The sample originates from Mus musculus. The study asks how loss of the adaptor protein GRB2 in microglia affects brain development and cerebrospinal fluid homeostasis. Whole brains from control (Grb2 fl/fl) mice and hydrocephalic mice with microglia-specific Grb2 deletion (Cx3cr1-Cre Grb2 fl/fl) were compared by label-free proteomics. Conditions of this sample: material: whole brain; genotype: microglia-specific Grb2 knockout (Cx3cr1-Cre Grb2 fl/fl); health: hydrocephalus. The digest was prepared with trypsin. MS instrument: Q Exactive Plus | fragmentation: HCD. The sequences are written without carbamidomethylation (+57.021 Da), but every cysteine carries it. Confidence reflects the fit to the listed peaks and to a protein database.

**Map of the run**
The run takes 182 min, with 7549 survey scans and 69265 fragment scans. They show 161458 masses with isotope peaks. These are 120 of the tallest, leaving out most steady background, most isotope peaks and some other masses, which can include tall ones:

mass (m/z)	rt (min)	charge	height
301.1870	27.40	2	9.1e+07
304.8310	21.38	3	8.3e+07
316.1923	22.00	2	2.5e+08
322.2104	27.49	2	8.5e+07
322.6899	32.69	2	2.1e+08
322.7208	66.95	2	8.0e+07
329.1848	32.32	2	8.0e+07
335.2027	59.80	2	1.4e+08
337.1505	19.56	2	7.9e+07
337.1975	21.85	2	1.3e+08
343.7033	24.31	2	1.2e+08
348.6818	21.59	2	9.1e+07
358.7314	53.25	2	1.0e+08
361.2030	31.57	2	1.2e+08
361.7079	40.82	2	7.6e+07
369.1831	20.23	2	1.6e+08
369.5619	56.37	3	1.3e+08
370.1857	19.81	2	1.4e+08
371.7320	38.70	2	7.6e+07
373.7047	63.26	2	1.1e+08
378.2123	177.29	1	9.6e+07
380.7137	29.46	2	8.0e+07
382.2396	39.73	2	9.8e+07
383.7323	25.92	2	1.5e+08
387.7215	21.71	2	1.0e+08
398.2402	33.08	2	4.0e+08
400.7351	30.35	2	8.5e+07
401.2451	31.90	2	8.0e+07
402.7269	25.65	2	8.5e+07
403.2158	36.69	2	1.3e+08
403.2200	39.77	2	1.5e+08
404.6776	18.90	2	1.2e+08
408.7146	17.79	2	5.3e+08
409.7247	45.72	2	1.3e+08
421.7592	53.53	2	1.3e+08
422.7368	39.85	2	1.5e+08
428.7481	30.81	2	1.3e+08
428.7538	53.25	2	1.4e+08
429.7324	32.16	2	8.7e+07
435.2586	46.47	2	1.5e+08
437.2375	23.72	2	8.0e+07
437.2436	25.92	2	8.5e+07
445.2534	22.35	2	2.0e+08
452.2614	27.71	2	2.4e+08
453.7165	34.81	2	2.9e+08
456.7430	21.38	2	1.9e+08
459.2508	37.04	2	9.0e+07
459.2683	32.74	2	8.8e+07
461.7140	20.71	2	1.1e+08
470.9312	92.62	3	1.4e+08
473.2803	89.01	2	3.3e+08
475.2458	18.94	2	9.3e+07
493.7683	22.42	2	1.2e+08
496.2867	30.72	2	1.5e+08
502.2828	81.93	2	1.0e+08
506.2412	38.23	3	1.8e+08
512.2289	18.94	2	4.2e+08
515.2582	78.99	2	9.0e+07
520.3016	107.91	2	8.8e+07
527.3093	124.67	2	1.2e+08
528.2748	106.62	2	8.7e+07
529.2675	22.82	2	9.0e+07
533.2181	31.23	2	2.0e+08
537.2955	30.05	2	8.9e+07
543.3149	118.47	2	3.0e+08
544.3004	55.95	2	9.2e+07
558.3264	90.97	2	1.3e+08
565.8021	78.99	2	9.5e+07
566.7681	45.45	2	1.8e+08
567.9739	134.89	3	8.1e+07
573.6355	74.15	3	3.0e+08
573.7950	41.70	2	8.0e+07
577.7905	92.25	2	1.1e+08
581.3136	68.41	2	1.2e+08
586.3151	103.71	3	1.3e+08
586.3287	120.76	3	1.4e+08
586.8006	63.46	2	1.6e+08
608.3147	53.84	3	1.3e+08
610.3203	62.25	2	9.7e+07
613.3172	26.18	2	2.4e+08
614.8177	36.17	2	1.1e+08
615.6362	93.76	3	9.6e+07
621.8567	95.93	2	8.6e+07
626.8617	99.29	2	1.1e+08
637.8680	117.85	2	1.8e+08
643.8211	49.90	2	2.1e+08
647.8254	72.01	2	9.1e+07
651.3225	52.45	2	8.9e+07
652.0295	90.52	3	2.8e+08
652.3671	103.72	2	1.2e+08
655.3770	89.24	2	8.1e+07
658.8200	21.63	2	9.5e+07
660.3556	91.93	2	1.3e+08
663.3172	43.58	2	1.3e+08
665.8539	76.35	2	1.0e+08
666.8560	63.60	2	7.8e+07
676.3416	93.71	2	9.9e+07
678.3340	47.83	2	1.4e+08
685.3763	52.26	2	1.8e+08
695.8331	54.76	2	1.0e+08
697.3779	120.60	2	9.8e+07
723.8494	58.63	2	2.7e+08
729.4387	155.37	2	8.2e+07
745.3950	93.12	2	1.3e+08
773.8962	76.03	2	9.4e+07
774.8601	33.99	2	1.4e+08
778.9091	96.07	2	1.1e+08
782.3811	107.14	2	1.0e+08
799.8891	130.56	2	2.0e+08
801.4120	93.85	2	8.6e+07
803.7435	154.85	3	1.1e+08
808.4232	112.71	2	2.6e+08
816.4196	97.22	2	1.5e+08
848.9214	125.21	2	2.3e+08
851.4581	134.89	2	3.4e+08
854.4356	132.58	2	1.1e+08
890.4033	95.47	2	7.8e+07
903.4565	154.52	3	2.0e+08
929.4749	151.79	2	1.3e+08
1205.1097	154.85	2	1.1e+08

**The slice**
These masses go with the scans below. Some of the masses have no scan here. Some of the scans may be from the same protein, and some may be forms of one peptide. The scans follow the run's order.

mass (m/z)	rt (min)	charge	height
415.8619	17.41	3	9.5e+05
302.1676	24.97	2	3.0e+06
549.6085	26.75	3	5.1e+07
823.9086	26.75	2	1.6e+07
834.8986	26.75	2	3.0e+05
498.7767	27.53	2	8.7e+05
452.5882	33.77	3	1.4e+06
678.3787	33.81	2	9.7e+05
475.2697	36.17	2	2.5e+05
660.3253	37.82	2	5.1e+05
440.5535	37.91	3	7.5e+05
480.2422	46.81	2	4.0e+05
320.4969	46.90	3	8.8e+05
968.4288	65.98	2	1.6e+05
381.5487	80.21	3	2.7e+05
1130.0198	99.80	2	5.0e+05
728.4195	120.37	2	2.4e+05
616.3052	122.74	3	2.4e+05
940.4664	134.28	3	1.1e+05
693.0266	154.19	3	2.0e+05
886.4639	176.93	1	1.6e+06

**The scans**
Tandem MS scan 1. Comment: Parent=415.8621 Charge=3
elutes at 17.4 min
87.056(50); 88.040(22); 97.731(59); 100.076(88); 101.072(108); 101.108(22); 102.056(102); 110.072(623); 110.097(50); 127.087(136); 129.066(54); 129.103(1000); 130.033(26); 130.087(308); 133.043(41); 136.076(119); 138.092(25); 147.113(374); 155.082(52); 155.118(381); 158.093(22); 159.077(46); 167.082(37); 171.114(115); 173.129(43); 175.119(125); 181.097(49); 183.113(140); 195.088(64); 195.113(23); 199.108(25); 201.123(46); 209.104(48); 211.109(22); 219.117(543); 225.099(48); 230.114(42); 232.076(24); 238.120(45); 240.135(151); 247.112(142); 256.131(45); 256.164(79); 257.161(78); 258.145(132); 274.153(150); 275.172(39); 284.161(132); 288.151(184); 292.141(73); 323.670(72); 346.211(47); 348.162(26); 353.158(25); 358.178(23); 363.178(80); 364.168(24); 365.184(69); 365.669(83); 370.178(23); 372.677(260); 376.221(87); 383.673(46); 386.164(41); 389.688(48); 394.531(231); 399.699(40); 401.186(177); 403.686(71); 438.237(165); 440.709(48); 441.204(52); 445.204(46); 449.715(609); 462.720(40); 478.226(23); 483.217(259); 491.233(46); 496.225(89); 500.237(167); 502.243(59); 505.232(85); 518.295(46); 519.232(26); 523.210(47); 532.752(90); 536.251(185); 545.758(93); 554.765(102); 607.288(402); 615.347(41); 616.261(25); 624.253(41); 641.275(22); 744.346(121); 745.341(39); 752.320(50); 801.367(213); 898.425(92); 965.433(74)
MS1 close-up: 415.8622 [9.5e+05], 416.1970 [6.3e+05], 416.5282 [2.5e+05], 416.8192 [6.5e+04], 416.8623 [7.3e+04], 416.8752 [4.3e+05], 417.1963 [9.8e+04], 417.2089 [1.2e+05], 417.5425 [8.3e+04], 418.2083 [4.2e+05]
Explained peaks:
129.10  y1-18
110.07  immonium H
449.72  y8^2+
219.12  a2
607.29  y5
147.11  y1
130.09  y1-17
372.68  y6^2+
394.53  precursor-64^3+
801.37  y7
536.25  y4
401.19  y7^2+
500.24  y9^2+
438.24  b5-64
247.11  b2
183.11  b2-64
127.09  internal-PG-28
284.16  b3-64
258.15  y2-17
744.35  y6
171.11  internal-TP-28
101.07  immonium Q
898.43  y8
376.22  y3
363.18  internal-PGHA
257.16  y2-18
292.14  internal-PGH
195.09  internal-GH
155.08  internal-PG
441.20  y8-17^2+
181.10  internal-TP-18
209.10  internal-HA
440.71  y8-18^2+
523.21  internal-PGHAC
201.12  internal-VT
491.23  y9-18^2+
238.12  internal-TPG-18
256.13  internal-TPG
173.13  internal-VT-28
230.11  internal-TQ
133.04  immonium C(cam)
624.25  internal-PGHACT
275.17  y2
348.16  b3
199.11  internal-TP
138.09  y2^2+
364.17  y6-17^2+
232.08  internal-AC
101.11  immonium K
Proposed sequence: M(ox)VTPGHACTQK (prob. 99%)
Protein: Fructose-bisphosphate aldolase A (Aldoa, P05064)

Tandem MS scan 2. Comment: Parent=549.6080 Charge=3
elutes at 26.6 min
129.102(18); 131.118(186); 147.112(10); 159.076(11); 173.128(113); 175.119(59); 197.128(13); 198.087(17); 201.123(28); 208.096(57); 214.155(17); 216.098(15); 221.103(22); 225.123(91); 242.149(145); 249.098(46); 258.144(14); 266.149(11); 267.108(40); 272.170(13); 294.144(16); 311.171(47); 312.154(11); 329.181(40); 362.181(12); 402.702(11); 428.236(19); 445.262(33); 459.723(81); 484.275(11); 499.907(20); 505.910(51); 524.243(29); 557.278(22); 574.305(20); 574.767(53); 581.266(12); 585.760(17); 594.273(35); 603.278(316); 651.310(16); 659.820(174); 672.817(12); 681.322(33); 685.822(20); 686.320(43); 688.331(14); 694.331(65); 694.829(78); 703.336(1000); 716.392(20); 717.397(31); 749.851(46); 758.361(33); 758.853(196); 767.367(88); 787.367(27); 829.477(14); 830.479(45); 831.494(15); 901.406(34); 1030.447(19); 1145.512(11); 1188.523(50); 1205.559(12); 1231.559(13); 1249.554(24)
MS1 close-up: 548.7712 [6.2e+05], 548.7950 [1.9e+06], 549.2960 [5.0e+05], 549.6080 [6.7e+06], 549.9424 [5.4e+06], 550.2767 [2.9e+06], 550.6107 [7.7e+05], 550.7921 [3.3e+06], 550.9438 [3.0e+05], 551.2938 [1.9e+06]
Explained peaks:
603.28  y10^2+
758.85  y13-17^2+
659.82  y11^2+
242.15  b2
173.13  internal-SI-28
225.12  b2-17
767.37  y13^2+
459.72  y7^2+
694.83  y12-17^2+
694.33  y12-18^2+
175.12  y1
574.77  y9^2+
1188.52  y10-17
311.17  b3-18
686.32  y5-17
329.18  b3
594.27  y10-18^2+
901.41  y7-17
445.26  y3
758.36  y13-18^2+
524.24  y8^2+
201.12  internal-SI
787.37  y6-17
557.28  y4-17
574.31  y4
1030.45  y8-17
428.24  y3-17
214.16  a2
198.09  internal-QS-18
651.31  y11-17^2+
216.10  internal-QS
258.14  internal-SIG
1205.56  y10
402.70  y6^2+
159.08  internal-GT
312.15  b3-17
Proposed sequence: LQSIGTENTEENRR (prob. 98%)
Protein: Fructose-bisphosphate aldolase A (Aldoa, P05064)

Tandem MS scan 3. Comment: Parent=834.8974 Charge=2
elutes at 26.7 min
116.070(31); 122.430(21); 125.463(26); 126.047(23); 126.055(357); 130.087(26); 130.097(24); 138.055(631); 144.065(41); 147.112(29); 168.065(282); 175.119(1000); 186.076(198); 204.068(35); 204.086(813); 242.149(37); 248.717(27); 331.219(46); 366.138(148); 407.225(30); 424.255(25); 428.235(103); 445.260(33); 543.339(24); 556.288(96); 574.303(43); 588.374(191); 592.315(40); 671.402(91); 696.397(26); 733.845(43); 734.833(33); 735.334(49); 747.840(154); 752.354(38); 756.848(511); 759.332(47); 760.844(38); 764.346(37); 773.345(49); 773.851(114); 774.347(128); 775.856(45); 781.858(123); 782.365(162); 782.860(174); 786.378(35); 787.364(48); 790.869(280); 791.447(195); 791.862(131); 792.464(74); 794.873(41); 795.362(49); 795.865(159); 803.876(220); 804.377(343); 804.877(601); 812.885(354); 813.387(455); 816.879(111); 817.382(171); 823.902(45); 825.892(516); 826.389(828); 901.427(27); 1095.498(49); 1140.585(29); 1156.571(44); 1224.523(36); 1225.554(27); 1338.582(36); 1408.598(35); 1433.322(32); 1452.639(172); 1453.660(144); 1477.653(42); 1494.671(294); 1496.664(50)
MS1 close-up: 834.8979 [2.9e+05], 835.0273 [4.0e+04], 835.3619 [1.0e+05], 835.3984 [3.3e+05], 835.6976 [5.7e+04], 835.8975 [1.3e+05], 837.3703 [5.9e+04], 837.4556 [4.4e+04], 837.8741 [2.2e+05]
Explained peaks:
175.12  y1
826.39  precursor-18^2+ isotope
825.89  precursor-18^2+
1494.67  b13
747.84  b13^2+
428.24  y3-17
556.29  y4-18
1095.50  b10
331.22  y2
574.30  y4
1477.65  b13-17
242.15  b2
1224.52  b11
1338.58  b12
445.26  y3
424.26  b4-18
Proposed sequence: LQSIGTENTEENRR with a sodium ion in place of a proton (+21.982 Da) (unlocalised) (prob. 40%)
Protein: Fructose-bisphosphate aldolase A (Aldoa, P05064), if the peptide is right

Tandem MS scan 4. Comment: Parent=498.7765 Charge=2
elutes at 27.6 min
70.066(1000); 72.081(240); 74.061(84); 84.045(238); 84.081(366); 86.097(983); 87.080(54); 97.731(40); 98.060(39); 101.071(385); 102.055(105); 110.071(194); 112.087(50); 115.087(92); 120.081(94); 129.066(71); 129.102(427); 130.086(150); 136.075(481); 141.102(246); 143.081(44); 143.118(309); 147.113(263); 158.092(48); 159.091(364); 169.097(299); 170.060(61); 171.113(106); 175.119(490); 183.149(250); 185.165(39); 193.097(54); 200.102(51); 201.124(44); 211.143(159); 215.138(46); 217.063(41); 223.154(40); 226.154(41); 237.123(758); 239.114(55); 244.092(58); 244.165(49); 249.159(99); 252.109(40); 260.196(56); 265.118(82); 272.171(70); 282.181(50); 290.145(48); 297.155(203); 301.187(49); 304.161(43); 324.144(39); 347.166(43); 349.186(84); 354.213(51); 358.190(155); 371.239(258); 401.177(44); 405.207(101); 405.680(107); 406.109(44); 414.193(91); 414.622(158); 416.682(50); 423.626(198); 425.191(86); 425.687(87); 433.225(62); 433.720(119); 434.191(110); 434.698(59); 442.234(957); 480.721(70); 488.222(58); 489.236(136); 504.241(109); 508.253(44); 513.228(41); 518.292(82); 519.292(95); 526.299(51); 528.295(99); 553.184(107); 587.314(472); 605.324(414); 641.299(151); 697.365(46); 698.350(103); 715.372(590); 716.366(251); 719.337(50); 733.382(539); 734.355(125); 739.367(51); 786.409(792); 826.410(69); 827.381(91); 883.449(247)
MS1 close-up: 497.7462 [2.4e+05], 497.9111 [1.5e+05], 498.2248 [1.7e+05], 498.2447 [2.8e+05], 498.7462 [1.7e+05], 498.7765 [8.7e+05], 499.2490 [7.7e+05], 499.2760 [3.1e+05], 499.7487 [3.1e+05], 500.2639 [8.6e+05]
Explained peaks:
70.07  immonium P
86.10  immonium L/I
442.23  y8^2+
786.41  y7
715.37  y6
175.12  y1
587.31  y5
101.07  immonium Q
169.10  internal-PA
371.24  y3
183.15  a2
141.10  internal-PA-28
72.08  immonium V
84.05  immonium E-18
297.16  internal-PAQ
211.14  b2
358.19  y6^2+
433.72  y8-17^2+
102.06  immonium E
698.35  y6-17
349.19  y6-18^2+
433.23  y8-18^2+
354.21  y3-17
200.10  internal-AQ
112.09  immonium R-17
282.18  b3
158.09  y1-17
697.37  y6-18
513.23  internal-PAQSE
Proposed sequence: LPAQSEPVR (prob. 99%)
Protein: Vasodilator-stimulated phosphoprotein (Vasp, P70460)

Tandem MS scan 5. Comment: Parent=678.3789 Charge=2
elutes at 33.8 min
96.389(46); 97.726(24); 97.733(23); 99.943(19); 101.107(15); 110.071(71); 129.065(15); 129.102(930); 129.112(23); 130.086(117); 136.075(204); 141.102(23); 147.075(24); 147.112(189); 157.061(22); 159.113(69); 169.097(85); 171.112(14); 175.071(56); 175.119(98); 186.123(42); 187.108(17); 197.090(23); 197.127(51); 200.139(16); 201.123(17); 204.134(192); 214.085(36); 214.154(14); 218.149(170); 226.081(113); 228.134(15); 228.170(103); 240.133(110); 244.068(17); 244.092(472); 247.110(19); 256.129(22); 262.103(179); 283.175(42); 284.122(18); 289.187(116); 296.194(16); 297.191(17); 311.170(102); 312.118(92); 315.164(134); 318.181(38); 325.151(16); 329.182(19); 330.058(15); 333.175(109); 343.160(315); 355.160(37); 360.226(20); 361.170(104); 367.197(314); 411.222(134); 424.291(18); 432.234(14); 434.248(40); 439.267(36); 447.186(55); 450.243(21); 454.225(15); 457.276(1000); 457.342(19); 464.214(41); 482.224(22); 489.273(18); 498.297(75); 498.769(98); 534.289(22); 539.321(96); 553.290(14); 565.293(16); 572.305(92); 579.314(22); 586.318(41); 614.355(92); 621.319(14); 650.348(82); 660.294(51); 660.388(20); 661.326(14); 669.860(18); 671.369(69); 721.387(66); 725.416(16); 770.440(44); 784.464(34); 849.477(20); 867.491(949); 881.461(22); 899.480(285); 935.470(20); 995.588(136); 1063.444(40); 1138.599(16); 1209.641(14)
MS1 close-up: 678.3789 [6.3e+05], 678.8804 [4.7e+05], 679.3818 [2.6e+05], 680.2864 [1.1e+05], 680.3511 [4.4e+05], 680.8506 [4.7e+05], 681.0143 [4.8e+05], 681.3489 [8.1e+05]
Explained peaks:
457.28  y5
867.49  y9
129.10  y1-18
244.09  b3-18
343.16  b4-18
899.48  b9
147.11  y1
262.10  b3
218.15  y2
995.59  y10
411.22  internal-PVVD
130.09  y1-17
289.19  y3
240.13  internal-PAA
333.18  a4
361.17  b4
228.17  internal-VK
311.17  internal-PAAA
498.77  b10^2+
539.32  y11-17^2+
572.31  y6
169.10  internal-PA
498.30  y10^2+
159.11  internal-SV-28
671.37  y7
175.07  b2
197.13  internal-PV
770.44  y8
586.32  b6
434.25  y9^2+
355.16  internal-DPAA
784.46  b8
147.08  a2
141.10  internal-PA-28
534.29  b11^2+
579.31  internal-PVVDPA
881.46  b9-18
157.06  b2-18
450.24  b9^2+
849.48  y9-18
360.23  y4
424.29  internal-VKPV
284.12  internal-DPA
669.86  precursor-17^2+
187.11  internal-SV
201.12  y2-17
296.19  internal-PVV
200.14  y2-18
1138.60  b12
101.11  immonium K
1209.64  b13
Proposed sequence: SSSVKPVVDPAAAK (prob. 99%)
Protein: Anamorsin (Ciapin1, Q8WTY4)

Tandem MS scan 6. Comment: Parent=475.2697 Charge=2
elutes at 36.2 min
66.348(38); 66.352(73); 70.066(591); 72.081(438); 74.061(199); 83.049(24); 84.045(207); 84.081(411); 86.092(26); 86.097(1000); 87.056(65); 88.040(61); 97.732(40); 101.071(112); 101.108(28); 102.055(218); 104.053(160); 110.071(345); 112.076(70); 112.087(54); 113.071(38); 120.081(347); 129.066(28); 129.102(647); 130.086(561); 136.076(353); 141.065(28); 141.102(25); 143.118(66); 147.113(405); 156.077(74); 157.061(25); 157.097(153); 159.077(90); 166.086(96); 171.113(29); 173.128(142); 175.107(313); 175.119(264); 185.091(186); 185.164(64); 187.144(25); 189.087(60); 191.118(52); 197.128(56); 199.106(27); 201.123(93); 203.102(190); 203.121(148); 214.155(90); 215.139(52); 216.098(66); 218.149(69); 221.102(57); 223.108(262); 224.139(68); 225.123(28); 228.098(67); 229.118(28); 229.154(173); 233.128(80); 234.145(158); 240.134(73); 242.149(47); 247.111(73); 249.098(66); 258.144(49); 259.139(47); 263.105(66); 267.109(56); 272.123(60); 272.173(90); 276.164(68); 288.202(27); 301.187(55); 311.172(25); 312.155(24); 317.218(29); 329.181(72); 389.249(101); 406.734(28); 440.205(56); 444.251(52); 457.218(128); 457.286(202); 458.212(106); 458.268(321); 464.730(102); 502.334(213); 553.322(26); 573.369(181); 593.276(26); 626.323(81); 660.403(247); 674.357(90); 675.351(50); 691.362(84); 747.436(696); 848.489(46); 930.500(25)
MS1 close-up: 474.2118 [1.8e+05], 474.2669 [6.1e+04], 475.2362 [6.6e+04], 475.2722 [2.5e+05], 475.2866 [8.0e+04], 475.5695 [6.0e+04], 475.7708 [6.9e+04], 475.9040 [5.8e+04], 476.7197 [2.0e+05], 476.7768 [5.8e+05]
Explained peaks:
86.10  immonium L/I
747.44  y7
175.11  a2
175.12  y1
660.40  y6
502.33  y4
74.06  a1
203.10  b2
185.09  b2-18
573.37  y5
389.25  y3
276.16  y2
272.12  b3-18
112.09  immonium R-17
259.14  y2-17
848.49  y8
Proposed sequence: TTSSALLTR (prob. 99%)
Protein: Trifunctional enzyme subunit alpha, mitochondrial (Hadha, Q8BMS1)

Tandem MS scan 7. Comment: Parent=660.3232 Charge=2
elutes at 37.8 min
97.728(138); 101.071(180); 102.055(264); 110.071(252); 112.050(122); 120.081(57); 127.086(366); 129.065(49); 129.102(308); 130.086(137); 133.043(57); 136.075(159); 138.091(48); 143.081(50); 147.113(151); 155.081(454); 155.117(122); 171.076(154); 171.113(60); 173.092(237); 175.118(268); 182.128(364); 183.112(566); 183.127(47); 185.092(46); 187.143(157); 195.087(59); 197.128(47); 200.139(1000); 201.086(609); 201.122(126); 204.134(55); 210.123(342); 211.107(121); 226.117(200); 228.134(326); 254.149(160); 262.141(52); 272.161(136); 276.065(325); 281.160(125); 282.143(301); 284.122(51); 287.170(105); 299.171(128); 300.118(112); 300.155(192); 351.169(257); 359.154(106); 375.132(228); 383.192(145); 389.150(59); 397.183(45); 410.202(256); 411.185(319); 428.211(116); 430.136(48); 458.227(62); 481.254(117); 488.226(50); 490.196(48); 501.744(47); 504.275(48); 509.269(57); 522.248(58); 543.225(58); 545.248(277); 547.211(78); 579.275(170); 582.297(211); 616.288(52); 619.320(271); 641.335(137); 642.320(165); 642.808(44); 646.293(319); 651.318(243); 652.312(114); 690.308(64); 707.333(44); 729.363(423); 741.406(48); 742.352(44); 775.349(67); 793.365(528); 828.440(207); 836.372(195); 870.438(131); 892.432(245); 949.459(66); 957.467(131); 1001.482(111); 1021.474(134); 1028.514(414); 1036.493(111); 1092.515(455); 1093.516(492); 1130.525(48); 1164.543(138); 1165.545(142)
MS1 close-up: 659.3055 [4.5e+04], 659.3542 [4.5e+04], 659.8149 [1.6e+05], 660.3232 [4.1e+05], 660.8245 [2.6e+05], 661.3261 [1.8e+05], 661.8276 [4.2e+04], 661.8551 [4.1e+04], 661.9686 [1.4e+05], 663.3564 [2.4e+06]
Explained peaks:
200.14  a2
793.37  y7
1093.52  y10 isotope
1092.52  y10
729.36  y7-64
1028.51  y10-64
210.12  b2-18
228.13  b2
411.19  b4-17
646.29  y6
129.10  y1-18
282.14  b3-17
545.25  y5
102.06  immonium E
351.17  y3
410.20  b4-18
110.07  immonium H
892.43  y8
651.32  precursor-18^2+
582.30  y6-64
828.44  y8-64
300.16  internal-VAE
101.07  a1
147.11  y1
130.09  y1-17
1021.47  y9
299.17  b3
281.16  b3-18
211.11  b2-17
481.25  y5-64
428.21  b4
287.17  y3-64
775.35  y7-18
509.27  b5-18
120.08  immonium F
204.13  y2
488.23  y4
397.18  y7^2+
Proposed sequence: QVAEVFTGHM(ox)GK (prob. 99%)
Protein: ATP synthase F(1) complex catalytic subunit beta, mitochondrial (Atp5f1b, P56480)

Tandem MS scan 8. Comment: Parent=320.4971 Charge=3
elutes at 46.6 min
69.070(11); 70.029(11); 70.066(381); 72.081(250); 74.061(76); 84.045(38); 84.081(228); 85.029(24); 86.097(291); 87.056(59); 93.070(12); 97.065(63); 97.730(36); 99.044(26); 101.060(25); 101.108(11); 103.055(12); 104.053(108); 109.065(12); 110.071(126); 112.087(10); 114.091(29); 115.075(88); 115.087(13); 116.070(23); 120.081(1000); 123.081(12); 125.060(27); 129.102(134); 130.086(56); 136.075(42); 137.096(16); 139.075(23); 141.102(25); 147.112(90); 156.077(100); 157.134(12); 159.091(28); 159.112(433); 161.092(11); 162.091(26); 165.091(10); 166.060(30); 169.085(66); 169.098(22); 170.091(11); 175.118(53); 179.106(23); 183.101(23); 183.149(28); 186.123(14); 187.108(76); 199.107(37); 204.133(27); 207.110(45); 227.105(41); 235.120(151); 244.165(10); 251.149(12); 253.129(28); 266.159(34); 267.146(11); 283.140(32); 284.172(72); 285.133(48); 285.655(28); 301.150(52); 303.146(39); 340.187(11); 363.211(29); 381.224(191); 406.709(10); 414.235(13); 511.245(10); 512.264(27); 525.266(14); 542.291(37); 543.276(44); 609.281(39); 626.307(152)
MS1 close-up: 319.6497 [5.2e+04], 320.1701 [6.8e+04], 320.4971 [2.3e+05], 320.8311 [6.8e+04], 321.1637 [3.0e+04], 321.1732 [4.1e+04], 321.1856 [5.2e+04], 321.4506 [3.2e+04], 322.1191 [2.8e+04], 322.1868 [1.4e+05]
Explained peaks:
120.08  immonium F
159.11  internal-SV-28
70.07  immonium P
72.08  immonium V
84.08  immonium K-17
381.22  y3
626.31  y5
235.12  internal-PH
129.10  y1-18
110.07  immonium H
104.05  immonium M
147.11  y1
187.11  internal-SV
74.06  y1^2+
284.17  y2
87.06  immonium N
130.09  y1-17
301.15  internal-SVN
207.11  a2
609.28  y5-17
266.16  y2-18
283.14  internal-SVN-18
363.21  y3-18
512.26  y4
169.10  internal-SV-18
101.11  immonium K
267.15  y2-17
406.71  y7^2+
Proposed sequence: FSVNMPHK (prob. 99%)
Protein: Protein kinase C epsilon type (Prkce, P16054)

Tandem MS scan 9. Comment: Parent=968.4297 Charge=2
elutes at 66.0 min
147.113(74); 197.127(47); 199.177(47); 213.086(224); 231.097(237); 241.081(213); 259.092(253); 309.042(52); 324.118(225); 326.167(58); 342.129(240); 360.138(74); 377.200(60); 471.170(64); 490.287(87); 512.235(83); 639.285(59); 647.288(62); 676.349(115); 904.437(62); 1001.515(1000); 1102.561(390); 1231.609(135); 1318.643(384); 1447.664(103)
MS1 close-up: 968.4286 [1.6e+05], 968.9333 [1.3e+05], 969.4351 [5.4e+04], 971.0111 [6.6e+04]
Explained peaks:
1001.52  y9
1102.56  y10
1318.64  y12
259.09  internal-EE
342.13  b3-18
231.10  b2
213.09  b2-18
241.08  internal-EE-18
1231.61  y11
676.35  y6
1447.66  y13
490.29  y4
512.24  internal-PVEAD
360.14  b3
147.11  y1
471.17  b4-18
377.20  y3
197.13  internal-PV
Proposed sequence: ETEEESETPVEADLTEK (prob. 99%)
Protein: Metastasis-associated protein MTA3 (Mta3, Q924K8)

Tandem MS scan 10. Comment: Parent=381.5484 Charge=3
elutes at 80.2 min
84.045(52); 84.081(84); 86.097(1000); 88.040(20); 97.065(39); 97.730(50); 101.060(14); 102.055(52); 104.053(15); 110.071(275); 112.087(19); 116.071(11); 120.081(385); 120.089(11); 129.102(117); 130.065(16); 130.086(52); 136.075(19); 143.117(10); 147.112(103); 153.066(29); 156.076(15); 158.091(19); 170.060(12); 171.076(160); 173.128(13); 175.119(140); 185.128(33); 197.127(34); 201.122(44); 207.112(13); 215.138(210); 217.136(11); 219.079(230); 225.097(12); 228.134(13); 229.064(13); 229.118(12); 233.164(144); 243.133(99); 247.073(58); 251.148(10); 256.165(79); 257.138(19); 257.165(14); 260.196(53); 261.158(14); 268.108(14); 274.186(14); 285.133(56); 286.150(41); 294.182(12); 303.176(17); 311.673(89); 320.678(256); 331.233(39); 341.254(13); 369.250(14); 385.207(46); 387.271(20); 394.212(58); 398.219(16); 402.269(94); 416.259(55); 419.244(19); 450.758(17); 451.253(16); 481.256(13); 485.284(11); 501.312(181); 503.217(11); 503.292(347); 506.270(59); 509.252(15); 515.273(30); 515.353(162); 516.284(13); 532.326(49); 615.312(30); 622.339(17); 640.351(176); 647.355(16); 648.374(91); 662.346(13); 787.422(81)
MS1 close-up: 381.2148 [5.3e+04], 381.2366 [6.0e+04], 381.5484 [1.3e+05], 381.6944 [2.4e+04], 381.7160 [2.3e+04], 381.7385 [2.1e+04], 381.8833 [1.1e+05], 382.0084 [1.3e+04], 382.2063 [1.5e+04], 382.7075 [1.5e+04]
Explained peaks:
86.10  immonium L/I
120.08  immonium F
503.29  b4
110.07  immonium H
320.68  b5^2+
215.14  a2
640.35  b5
233.16  internal-LF-28
175.12  y1
243.13  b2
311.67  b5-18^2+
787.42  y6
506.27  y8-18^2+
394.21  y6^2+
285.13  internal-FH
416.26  y3
84.05  immonium E-18
102.06  immonium E
385.21  y6-18^2+
201.12  internal-SI
286.15  y2-17
515.27  y8^2+
158.09  y1-17
257.14  internal-FH-28
112.09  immonium R-17
622.34  b5-18
450.76  y7^2+
303.18  y2
398.22  internal-LFH
261.16  internal-LF
173.13  internal-SI-28
225.10  internal-HS
485.28  b4-18
Proposed sequence: LELFHSIQR (prob. 99%)
Protein: Islet cell autoantigen 1 (Ica1, P97411)

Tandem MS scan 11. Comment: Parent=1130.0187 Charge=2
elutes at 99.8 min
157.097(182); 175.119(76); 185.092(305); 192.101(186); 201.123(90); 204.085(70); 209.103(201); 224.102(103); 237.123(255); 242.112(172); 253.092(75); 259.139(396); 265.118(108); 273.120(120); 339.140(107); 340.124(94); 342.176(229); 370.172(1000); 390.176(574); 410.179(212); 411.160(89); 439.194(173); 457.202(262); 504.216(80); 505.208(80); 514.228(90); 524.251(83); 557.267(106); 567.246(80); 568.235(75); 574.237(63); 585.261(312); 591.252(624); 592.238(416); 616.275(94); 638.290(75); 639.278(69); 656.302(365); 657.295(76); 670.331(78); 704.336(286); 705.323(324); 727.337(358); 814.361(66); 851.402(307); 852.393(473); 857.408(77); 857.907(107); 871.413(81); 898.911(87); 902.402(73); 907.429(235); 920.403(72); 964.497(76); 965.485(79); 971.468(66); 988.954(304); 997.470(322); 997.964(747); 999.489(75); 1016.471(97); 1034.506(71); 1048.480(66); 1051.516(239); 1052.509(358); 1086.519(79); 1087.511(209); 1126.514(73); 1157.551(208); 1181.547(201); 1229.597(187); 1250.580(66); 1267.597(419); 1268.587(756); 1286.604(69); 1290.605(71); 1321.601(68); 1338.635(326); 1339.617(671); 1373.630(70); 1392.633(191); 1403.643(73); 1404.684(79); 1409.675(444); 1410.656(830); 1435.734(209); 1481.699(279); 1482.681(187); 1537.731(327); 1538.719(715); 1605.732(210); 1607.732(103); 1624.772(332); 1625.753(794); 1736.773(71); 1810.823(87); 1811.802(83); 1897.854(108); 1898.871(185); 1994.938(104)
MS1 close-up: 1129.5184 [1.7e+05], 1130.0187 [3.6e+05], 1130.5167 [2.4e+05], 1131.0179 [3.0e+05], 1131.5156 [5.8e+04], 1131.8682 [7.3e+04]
Explained peaks:
370.17  internal-PSGQ
1410.66  y13
1625.75  y16
1268.59  y11
997.96  y20^2+
1538.72  y15
1339.62  y12
390.18  y3
852.39  y7
592.24  y5
1052.51  y9
705.32  y6
185.09  internal-PS
988.95  y20-18^2+
1481.70  y14
457.20  internal-PSGQS
237.12  a2
209.10  internal-HA
1181.55  y10
1392.63  y13-18
1898.87  y19 isotope
157.10  internal-PS-28
242.11  internal-PSG
273.12  internal-SGQ
265.12  b2
1897.85  y19
1994.94  y20
1607.73  y16-18
224.10  internal-PSG-18
616.28  b6-18
340.12  internal-SN(deam)H
201.12  internal-SL
514.23  internal-PSGQSG
1810.82  y18
505.21  y4
965.49  y8
253.09  internal-N(deam)H
902.40  b10-18
920.40  b10
1034.51  y9-18
1736.77  y17-17
1321.60  y12-18
1250.58  y11-18
1048.48  y21^2+
574.24  y5-18
Proposed sequence: YTPSGQSGAAASESLFISN(deam)HAY (prob. 98%)
Protein: Fructose-bisphosphate aldolase A (Aldoa, P05064)

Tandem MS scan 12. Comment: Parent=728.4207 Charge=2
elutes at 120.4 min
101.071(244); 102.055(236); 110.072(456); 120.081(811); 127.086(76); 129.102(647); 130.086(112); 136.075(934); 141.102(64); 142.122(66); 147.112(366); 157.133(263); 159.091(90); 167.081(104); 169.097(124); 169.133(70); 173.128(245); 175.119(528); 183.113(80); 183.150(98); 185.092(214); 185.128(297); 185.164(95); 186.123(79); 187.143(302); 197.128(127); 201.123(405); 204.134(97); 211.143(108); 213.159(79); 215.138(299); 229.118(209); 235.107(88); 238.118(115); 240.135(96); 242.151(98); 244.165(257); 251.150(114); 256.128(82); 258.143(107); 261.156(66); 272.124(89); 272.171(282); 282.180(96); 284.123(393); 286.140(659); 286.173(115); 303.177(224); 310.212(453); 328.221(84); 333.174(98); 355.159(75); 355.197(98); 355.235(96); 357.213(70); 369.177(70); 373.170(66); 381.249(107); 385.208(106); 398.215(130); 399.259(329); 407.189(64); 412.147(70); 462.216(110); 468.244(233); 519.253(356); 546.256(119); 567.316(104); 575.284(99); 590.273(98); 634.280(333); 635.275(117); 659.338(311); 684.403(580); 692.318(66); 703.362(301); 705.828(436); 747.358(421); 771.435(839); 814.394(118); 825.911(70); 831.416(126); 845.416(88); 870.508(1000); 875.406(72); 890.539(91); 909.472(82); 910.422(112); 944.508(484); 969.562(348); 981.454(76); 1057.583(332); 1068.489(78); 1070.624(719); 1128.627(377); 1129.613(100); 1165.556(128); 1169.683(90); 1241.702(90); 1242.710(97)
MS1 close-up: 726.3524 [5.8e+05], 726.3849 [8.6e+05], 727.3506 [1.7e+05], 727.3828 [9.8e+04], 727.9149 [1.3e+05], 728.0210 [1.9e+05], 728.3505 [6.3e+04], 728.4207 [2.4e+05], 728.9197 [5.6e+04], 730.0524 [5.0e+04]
Explained peaks:
129.10  y1-18
944.51  y8
310.21  b3-18
1128.63  y10
147.11  y1
1057.58  y9
399.26  b4
187.14  a2
703.36  y6
215.14  b2
101.07  immonium Q
102.06  immonium E
197.13  b2-18
831.42  y7
814.39  y7-17
286.17  internal-TIA
130.09  y1-17
462.22  y4
381.25  b4-18
333.17  y3
590.27  y5
1242.71  y11 isotope
204.13  y2
355.24  internal-ILQ
1241.70  y11
328.22  b3
186.12  y2-18
Proposed sequence: ITIAILQLQEEGK (prob. 90%)
Protein: Glutamate receptor ionotropic, kainate 2 (Grik2, P39087)

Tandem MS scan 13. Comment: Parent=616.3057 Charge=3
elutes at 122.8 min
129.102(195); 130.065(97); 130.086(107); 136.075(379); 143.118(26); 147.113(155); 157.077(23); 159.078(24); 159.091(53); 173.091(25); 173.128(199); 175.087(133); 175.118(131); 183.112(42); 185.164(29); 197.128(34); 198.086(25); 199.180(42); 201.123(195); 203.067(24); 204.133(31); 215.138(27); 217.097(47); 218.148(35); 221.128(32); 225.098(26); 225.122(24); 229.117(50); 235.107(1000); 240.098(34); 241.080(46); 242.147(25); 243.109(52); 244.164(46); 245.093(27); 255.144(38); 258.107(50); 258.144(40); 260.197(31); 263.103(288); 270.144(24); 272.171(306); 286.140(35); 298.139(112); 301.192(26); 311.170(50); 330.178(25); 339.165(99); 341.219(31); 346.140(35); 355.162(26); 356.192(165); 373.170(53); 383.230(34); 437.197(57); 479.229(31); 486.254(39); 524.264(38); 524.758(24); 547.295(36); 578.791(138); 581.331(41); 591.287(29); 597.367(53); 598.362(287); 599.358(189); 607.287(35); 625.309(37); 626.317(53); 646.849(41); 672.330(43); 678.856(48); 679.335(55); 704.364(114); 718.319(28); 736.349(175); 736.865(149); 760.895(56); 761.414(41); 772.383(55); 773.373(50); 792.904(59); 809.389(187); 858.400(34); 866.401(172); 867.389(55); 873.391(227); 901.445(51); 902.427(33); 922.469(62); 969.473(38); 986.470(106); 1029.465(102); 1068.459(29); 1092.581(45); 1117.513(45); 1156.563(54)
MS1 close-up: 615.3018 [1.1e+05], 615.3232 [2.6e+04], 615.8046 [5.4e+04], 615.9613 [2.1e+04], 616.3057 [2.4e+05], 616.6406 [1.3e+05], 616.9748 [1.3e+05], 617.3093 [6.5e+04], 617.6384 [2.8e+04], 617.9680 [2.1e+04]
Explained peaks:
235.11  a2
263.10  b2
873.39  y7
129.10  y1-18
201.12  y2-17
809.39  y7-64
147.11  y1
578.79  y10^2+
130.09  y1-17
986.47  y8
922.47  y8-64
792.90  y14^2+
437.20  y7^2+
1156.56  y10
373.17  internal-DSLG
678.86  y12^2+
1092.58  y10-64
672.33  y6-64
646.85  y12-64^2+
258.14  internal-SLG
547.30  b10-18^2+
607.29  y5
218.15  y2
479.23  y4
718.32  y6-18
245.09  b2-18
Proposed sequence: DFIDSLGLLHEQNM(ox)AK (prob. 99%)
Protein: Eukaryotic translation initiation factor 3 subunit M (Eif3m, Q99JX4)

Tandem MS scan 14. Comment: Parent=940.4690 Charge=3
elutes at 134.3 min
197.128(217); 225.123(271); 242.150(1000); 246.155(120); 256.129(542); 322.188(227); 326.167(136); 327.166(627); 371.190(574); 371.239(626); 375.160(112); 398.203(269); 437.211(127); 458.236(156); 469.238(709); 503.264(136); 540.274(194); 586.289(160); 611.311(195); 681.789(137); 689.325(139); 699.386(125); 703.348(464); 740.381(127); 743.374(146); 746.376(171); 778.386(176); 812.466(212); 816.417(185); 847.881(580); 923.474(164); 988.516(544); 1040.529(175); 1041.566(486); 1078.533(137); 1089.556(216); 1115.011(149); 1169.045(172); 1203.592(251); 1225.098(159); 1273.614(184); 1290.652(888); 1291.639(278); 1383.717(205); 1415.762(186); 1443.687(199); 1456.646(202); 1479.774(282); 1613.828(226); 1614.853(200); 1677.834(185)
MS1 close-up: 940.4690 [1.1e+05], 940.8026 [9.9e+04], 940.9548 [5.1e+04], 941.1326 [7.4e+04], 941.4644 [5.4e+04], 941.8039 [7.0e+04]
Explained peaks:
242.15  b2
371.19  b3
1041.57  y9
225.12  b2-17
1613.83  y14-64
812.47  y7
1383.72  y12
1677.83  y14
586.29  y5
1225.10  y22^2+
458.24  y4
699.39  y6
Proposed sequence: LQELTGSEGQVFM(ox)ENVTQLLQSSHK (prob. 90%)
Protein: Anamorsin (Ciapin1, Q8WTY4)

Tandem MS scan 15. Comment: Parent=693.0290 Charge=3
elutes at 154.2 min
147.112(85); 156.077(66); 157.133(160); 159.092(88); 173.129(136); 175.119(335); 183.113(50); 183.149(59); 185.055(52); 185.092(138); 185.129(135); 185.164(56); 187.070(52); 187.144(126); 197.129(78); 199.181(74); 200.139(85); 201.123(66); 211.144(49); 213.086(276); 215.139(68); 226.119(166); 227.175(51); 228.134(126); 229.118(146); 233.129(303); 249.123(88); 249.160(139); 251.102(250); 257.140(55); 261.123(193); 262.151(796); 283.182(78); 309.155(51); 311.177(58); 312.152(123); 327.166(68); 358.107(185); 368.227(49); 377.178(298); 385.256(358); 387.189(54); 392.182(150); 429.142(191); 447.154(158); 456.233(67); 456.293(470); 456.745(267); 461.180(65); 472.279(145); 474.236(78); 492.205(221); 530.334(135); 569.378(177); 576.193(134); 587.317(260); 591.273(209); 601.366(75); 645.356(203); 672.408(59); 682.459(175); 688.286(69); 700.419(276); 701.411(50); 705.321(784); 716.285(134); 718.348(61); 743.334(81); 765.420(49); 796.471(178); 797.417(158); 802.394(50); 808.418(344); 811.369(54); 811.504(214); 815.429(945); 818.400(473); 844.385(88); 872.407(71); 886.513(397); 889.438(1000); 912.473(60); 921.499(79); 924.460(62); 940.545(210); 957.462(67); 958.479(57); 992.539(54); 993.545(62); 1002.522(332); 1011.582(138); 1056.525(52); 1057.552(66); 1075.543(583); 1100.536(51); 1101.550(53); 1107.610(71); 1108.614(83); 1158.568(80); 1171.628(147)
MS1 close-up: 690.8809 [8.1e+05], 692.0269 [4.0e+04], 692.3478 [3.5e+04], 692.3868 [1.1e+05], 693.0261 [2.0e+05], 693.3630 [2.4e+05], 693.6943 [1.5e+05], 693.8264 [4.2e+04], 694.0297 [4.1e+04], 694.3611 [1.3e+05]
Explained peaks:
889.44  y8
815.43  b7
262.15  y2
705.32  y6
1075.54  b9
818.40  y7
175.12  y1
1002.52  y9
233.13  internal-PY-28
377.18  y3
213.09  internal-DP
587.32  b5
492.21  y4
591.27  y5
261.12  internal-PY
226.12  b2
157.13  internal-IA-28
797.42  b7-18
229.12  internal-LD
185.09  internal-DP-28
185.13  internal-IA
228.13  internal-LN
249.12  internal-TF
200.14  internal-LN-28
474.24  b4
199.18  internal-LL-28
872.41  y8-17
688.29  y6-17
327.17  b3
201.12  internal-LD-28
227.18  internal-LL
309.16  b3-18
Proposed sequence: PQTFLLDPYIALNVDDSR (prob. 90%)
Protein: Protein kinase C epsilon type (Prkce, P16054)

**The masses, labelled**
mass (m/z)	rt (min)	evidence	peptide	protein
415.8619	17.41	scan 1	M(ox)VTPGHACTQK	Aldoa
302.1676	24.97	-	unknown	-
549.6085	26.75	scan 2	LQSIGTENTEENRR	Aldoa
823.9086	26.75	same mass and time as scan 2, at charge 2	LQSIGTENTEENRR	Aldoa
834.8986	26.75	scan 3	LQSIGTENTEENRR with a sodium ion in place of a proton (+21.982 Da) (unlocalised) (only a guess)	Aldoa, if the peptide is right
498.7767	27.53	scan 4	LPAQSEPVR	Vasp
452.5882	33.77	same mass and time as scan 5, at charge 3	SSSVKPVVDPAAAK	Ciapin1
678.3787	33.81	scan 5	SSSVKPVVDPAAAK	Ciapin1
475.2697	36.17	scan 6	TTSSALLTR	Hadha
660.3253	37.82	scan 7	QVAEVFTGHM(ox)GK	Atp5f1b
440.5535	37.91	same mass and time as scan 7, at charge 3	QVAEVFTGHM(ox)GK	Atp5f1b
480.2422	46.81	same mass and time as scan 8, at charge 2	FSVNMPHK	Prkce
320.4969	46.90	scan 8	FSVNMPHK	Prkce
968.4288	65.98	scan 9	ETEEESETPVEADLTEK	Mta3
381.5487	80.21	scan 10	LELFHSIQR	Ica1
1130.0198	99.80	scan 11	YTPSGQSGAAASESLFISN(deam)HAY	Aldoa
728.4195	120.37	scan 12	ITIAILQLQEEGK	Grik2
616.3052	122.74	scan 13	DFIDSLGLLHEQNM(ox)AK	Eif3m
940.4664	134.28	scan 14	LQELTGSEGQVFM(ox)ENVTQLLQSSHK	Ciapin1
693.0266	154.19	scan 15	PQTFLLDPYIALNVDDSR	Prkce
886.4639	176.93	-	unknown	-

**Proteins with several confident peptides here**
- Scans 1, 2 and 11: 3 peptides of Fructose-bisphosphate aldolase A (Aldoa, P05064). These scans cover residues 44-57, 233-243 and 343-364 of its 364 residues. Scan 3 may belong here too.
- Scans 5 and 14: 2 peptides of Anamorsin (Ciapin1, Q8WTY4). These scans cover residues 32-56 and 181-194 of its 309 residues.
- Scans 8 and 15: 2 peptides of Protein kinase C epsilon type (Prkce, P16054). These scans cover residues 33-50 and 237-244 of its 737 residues.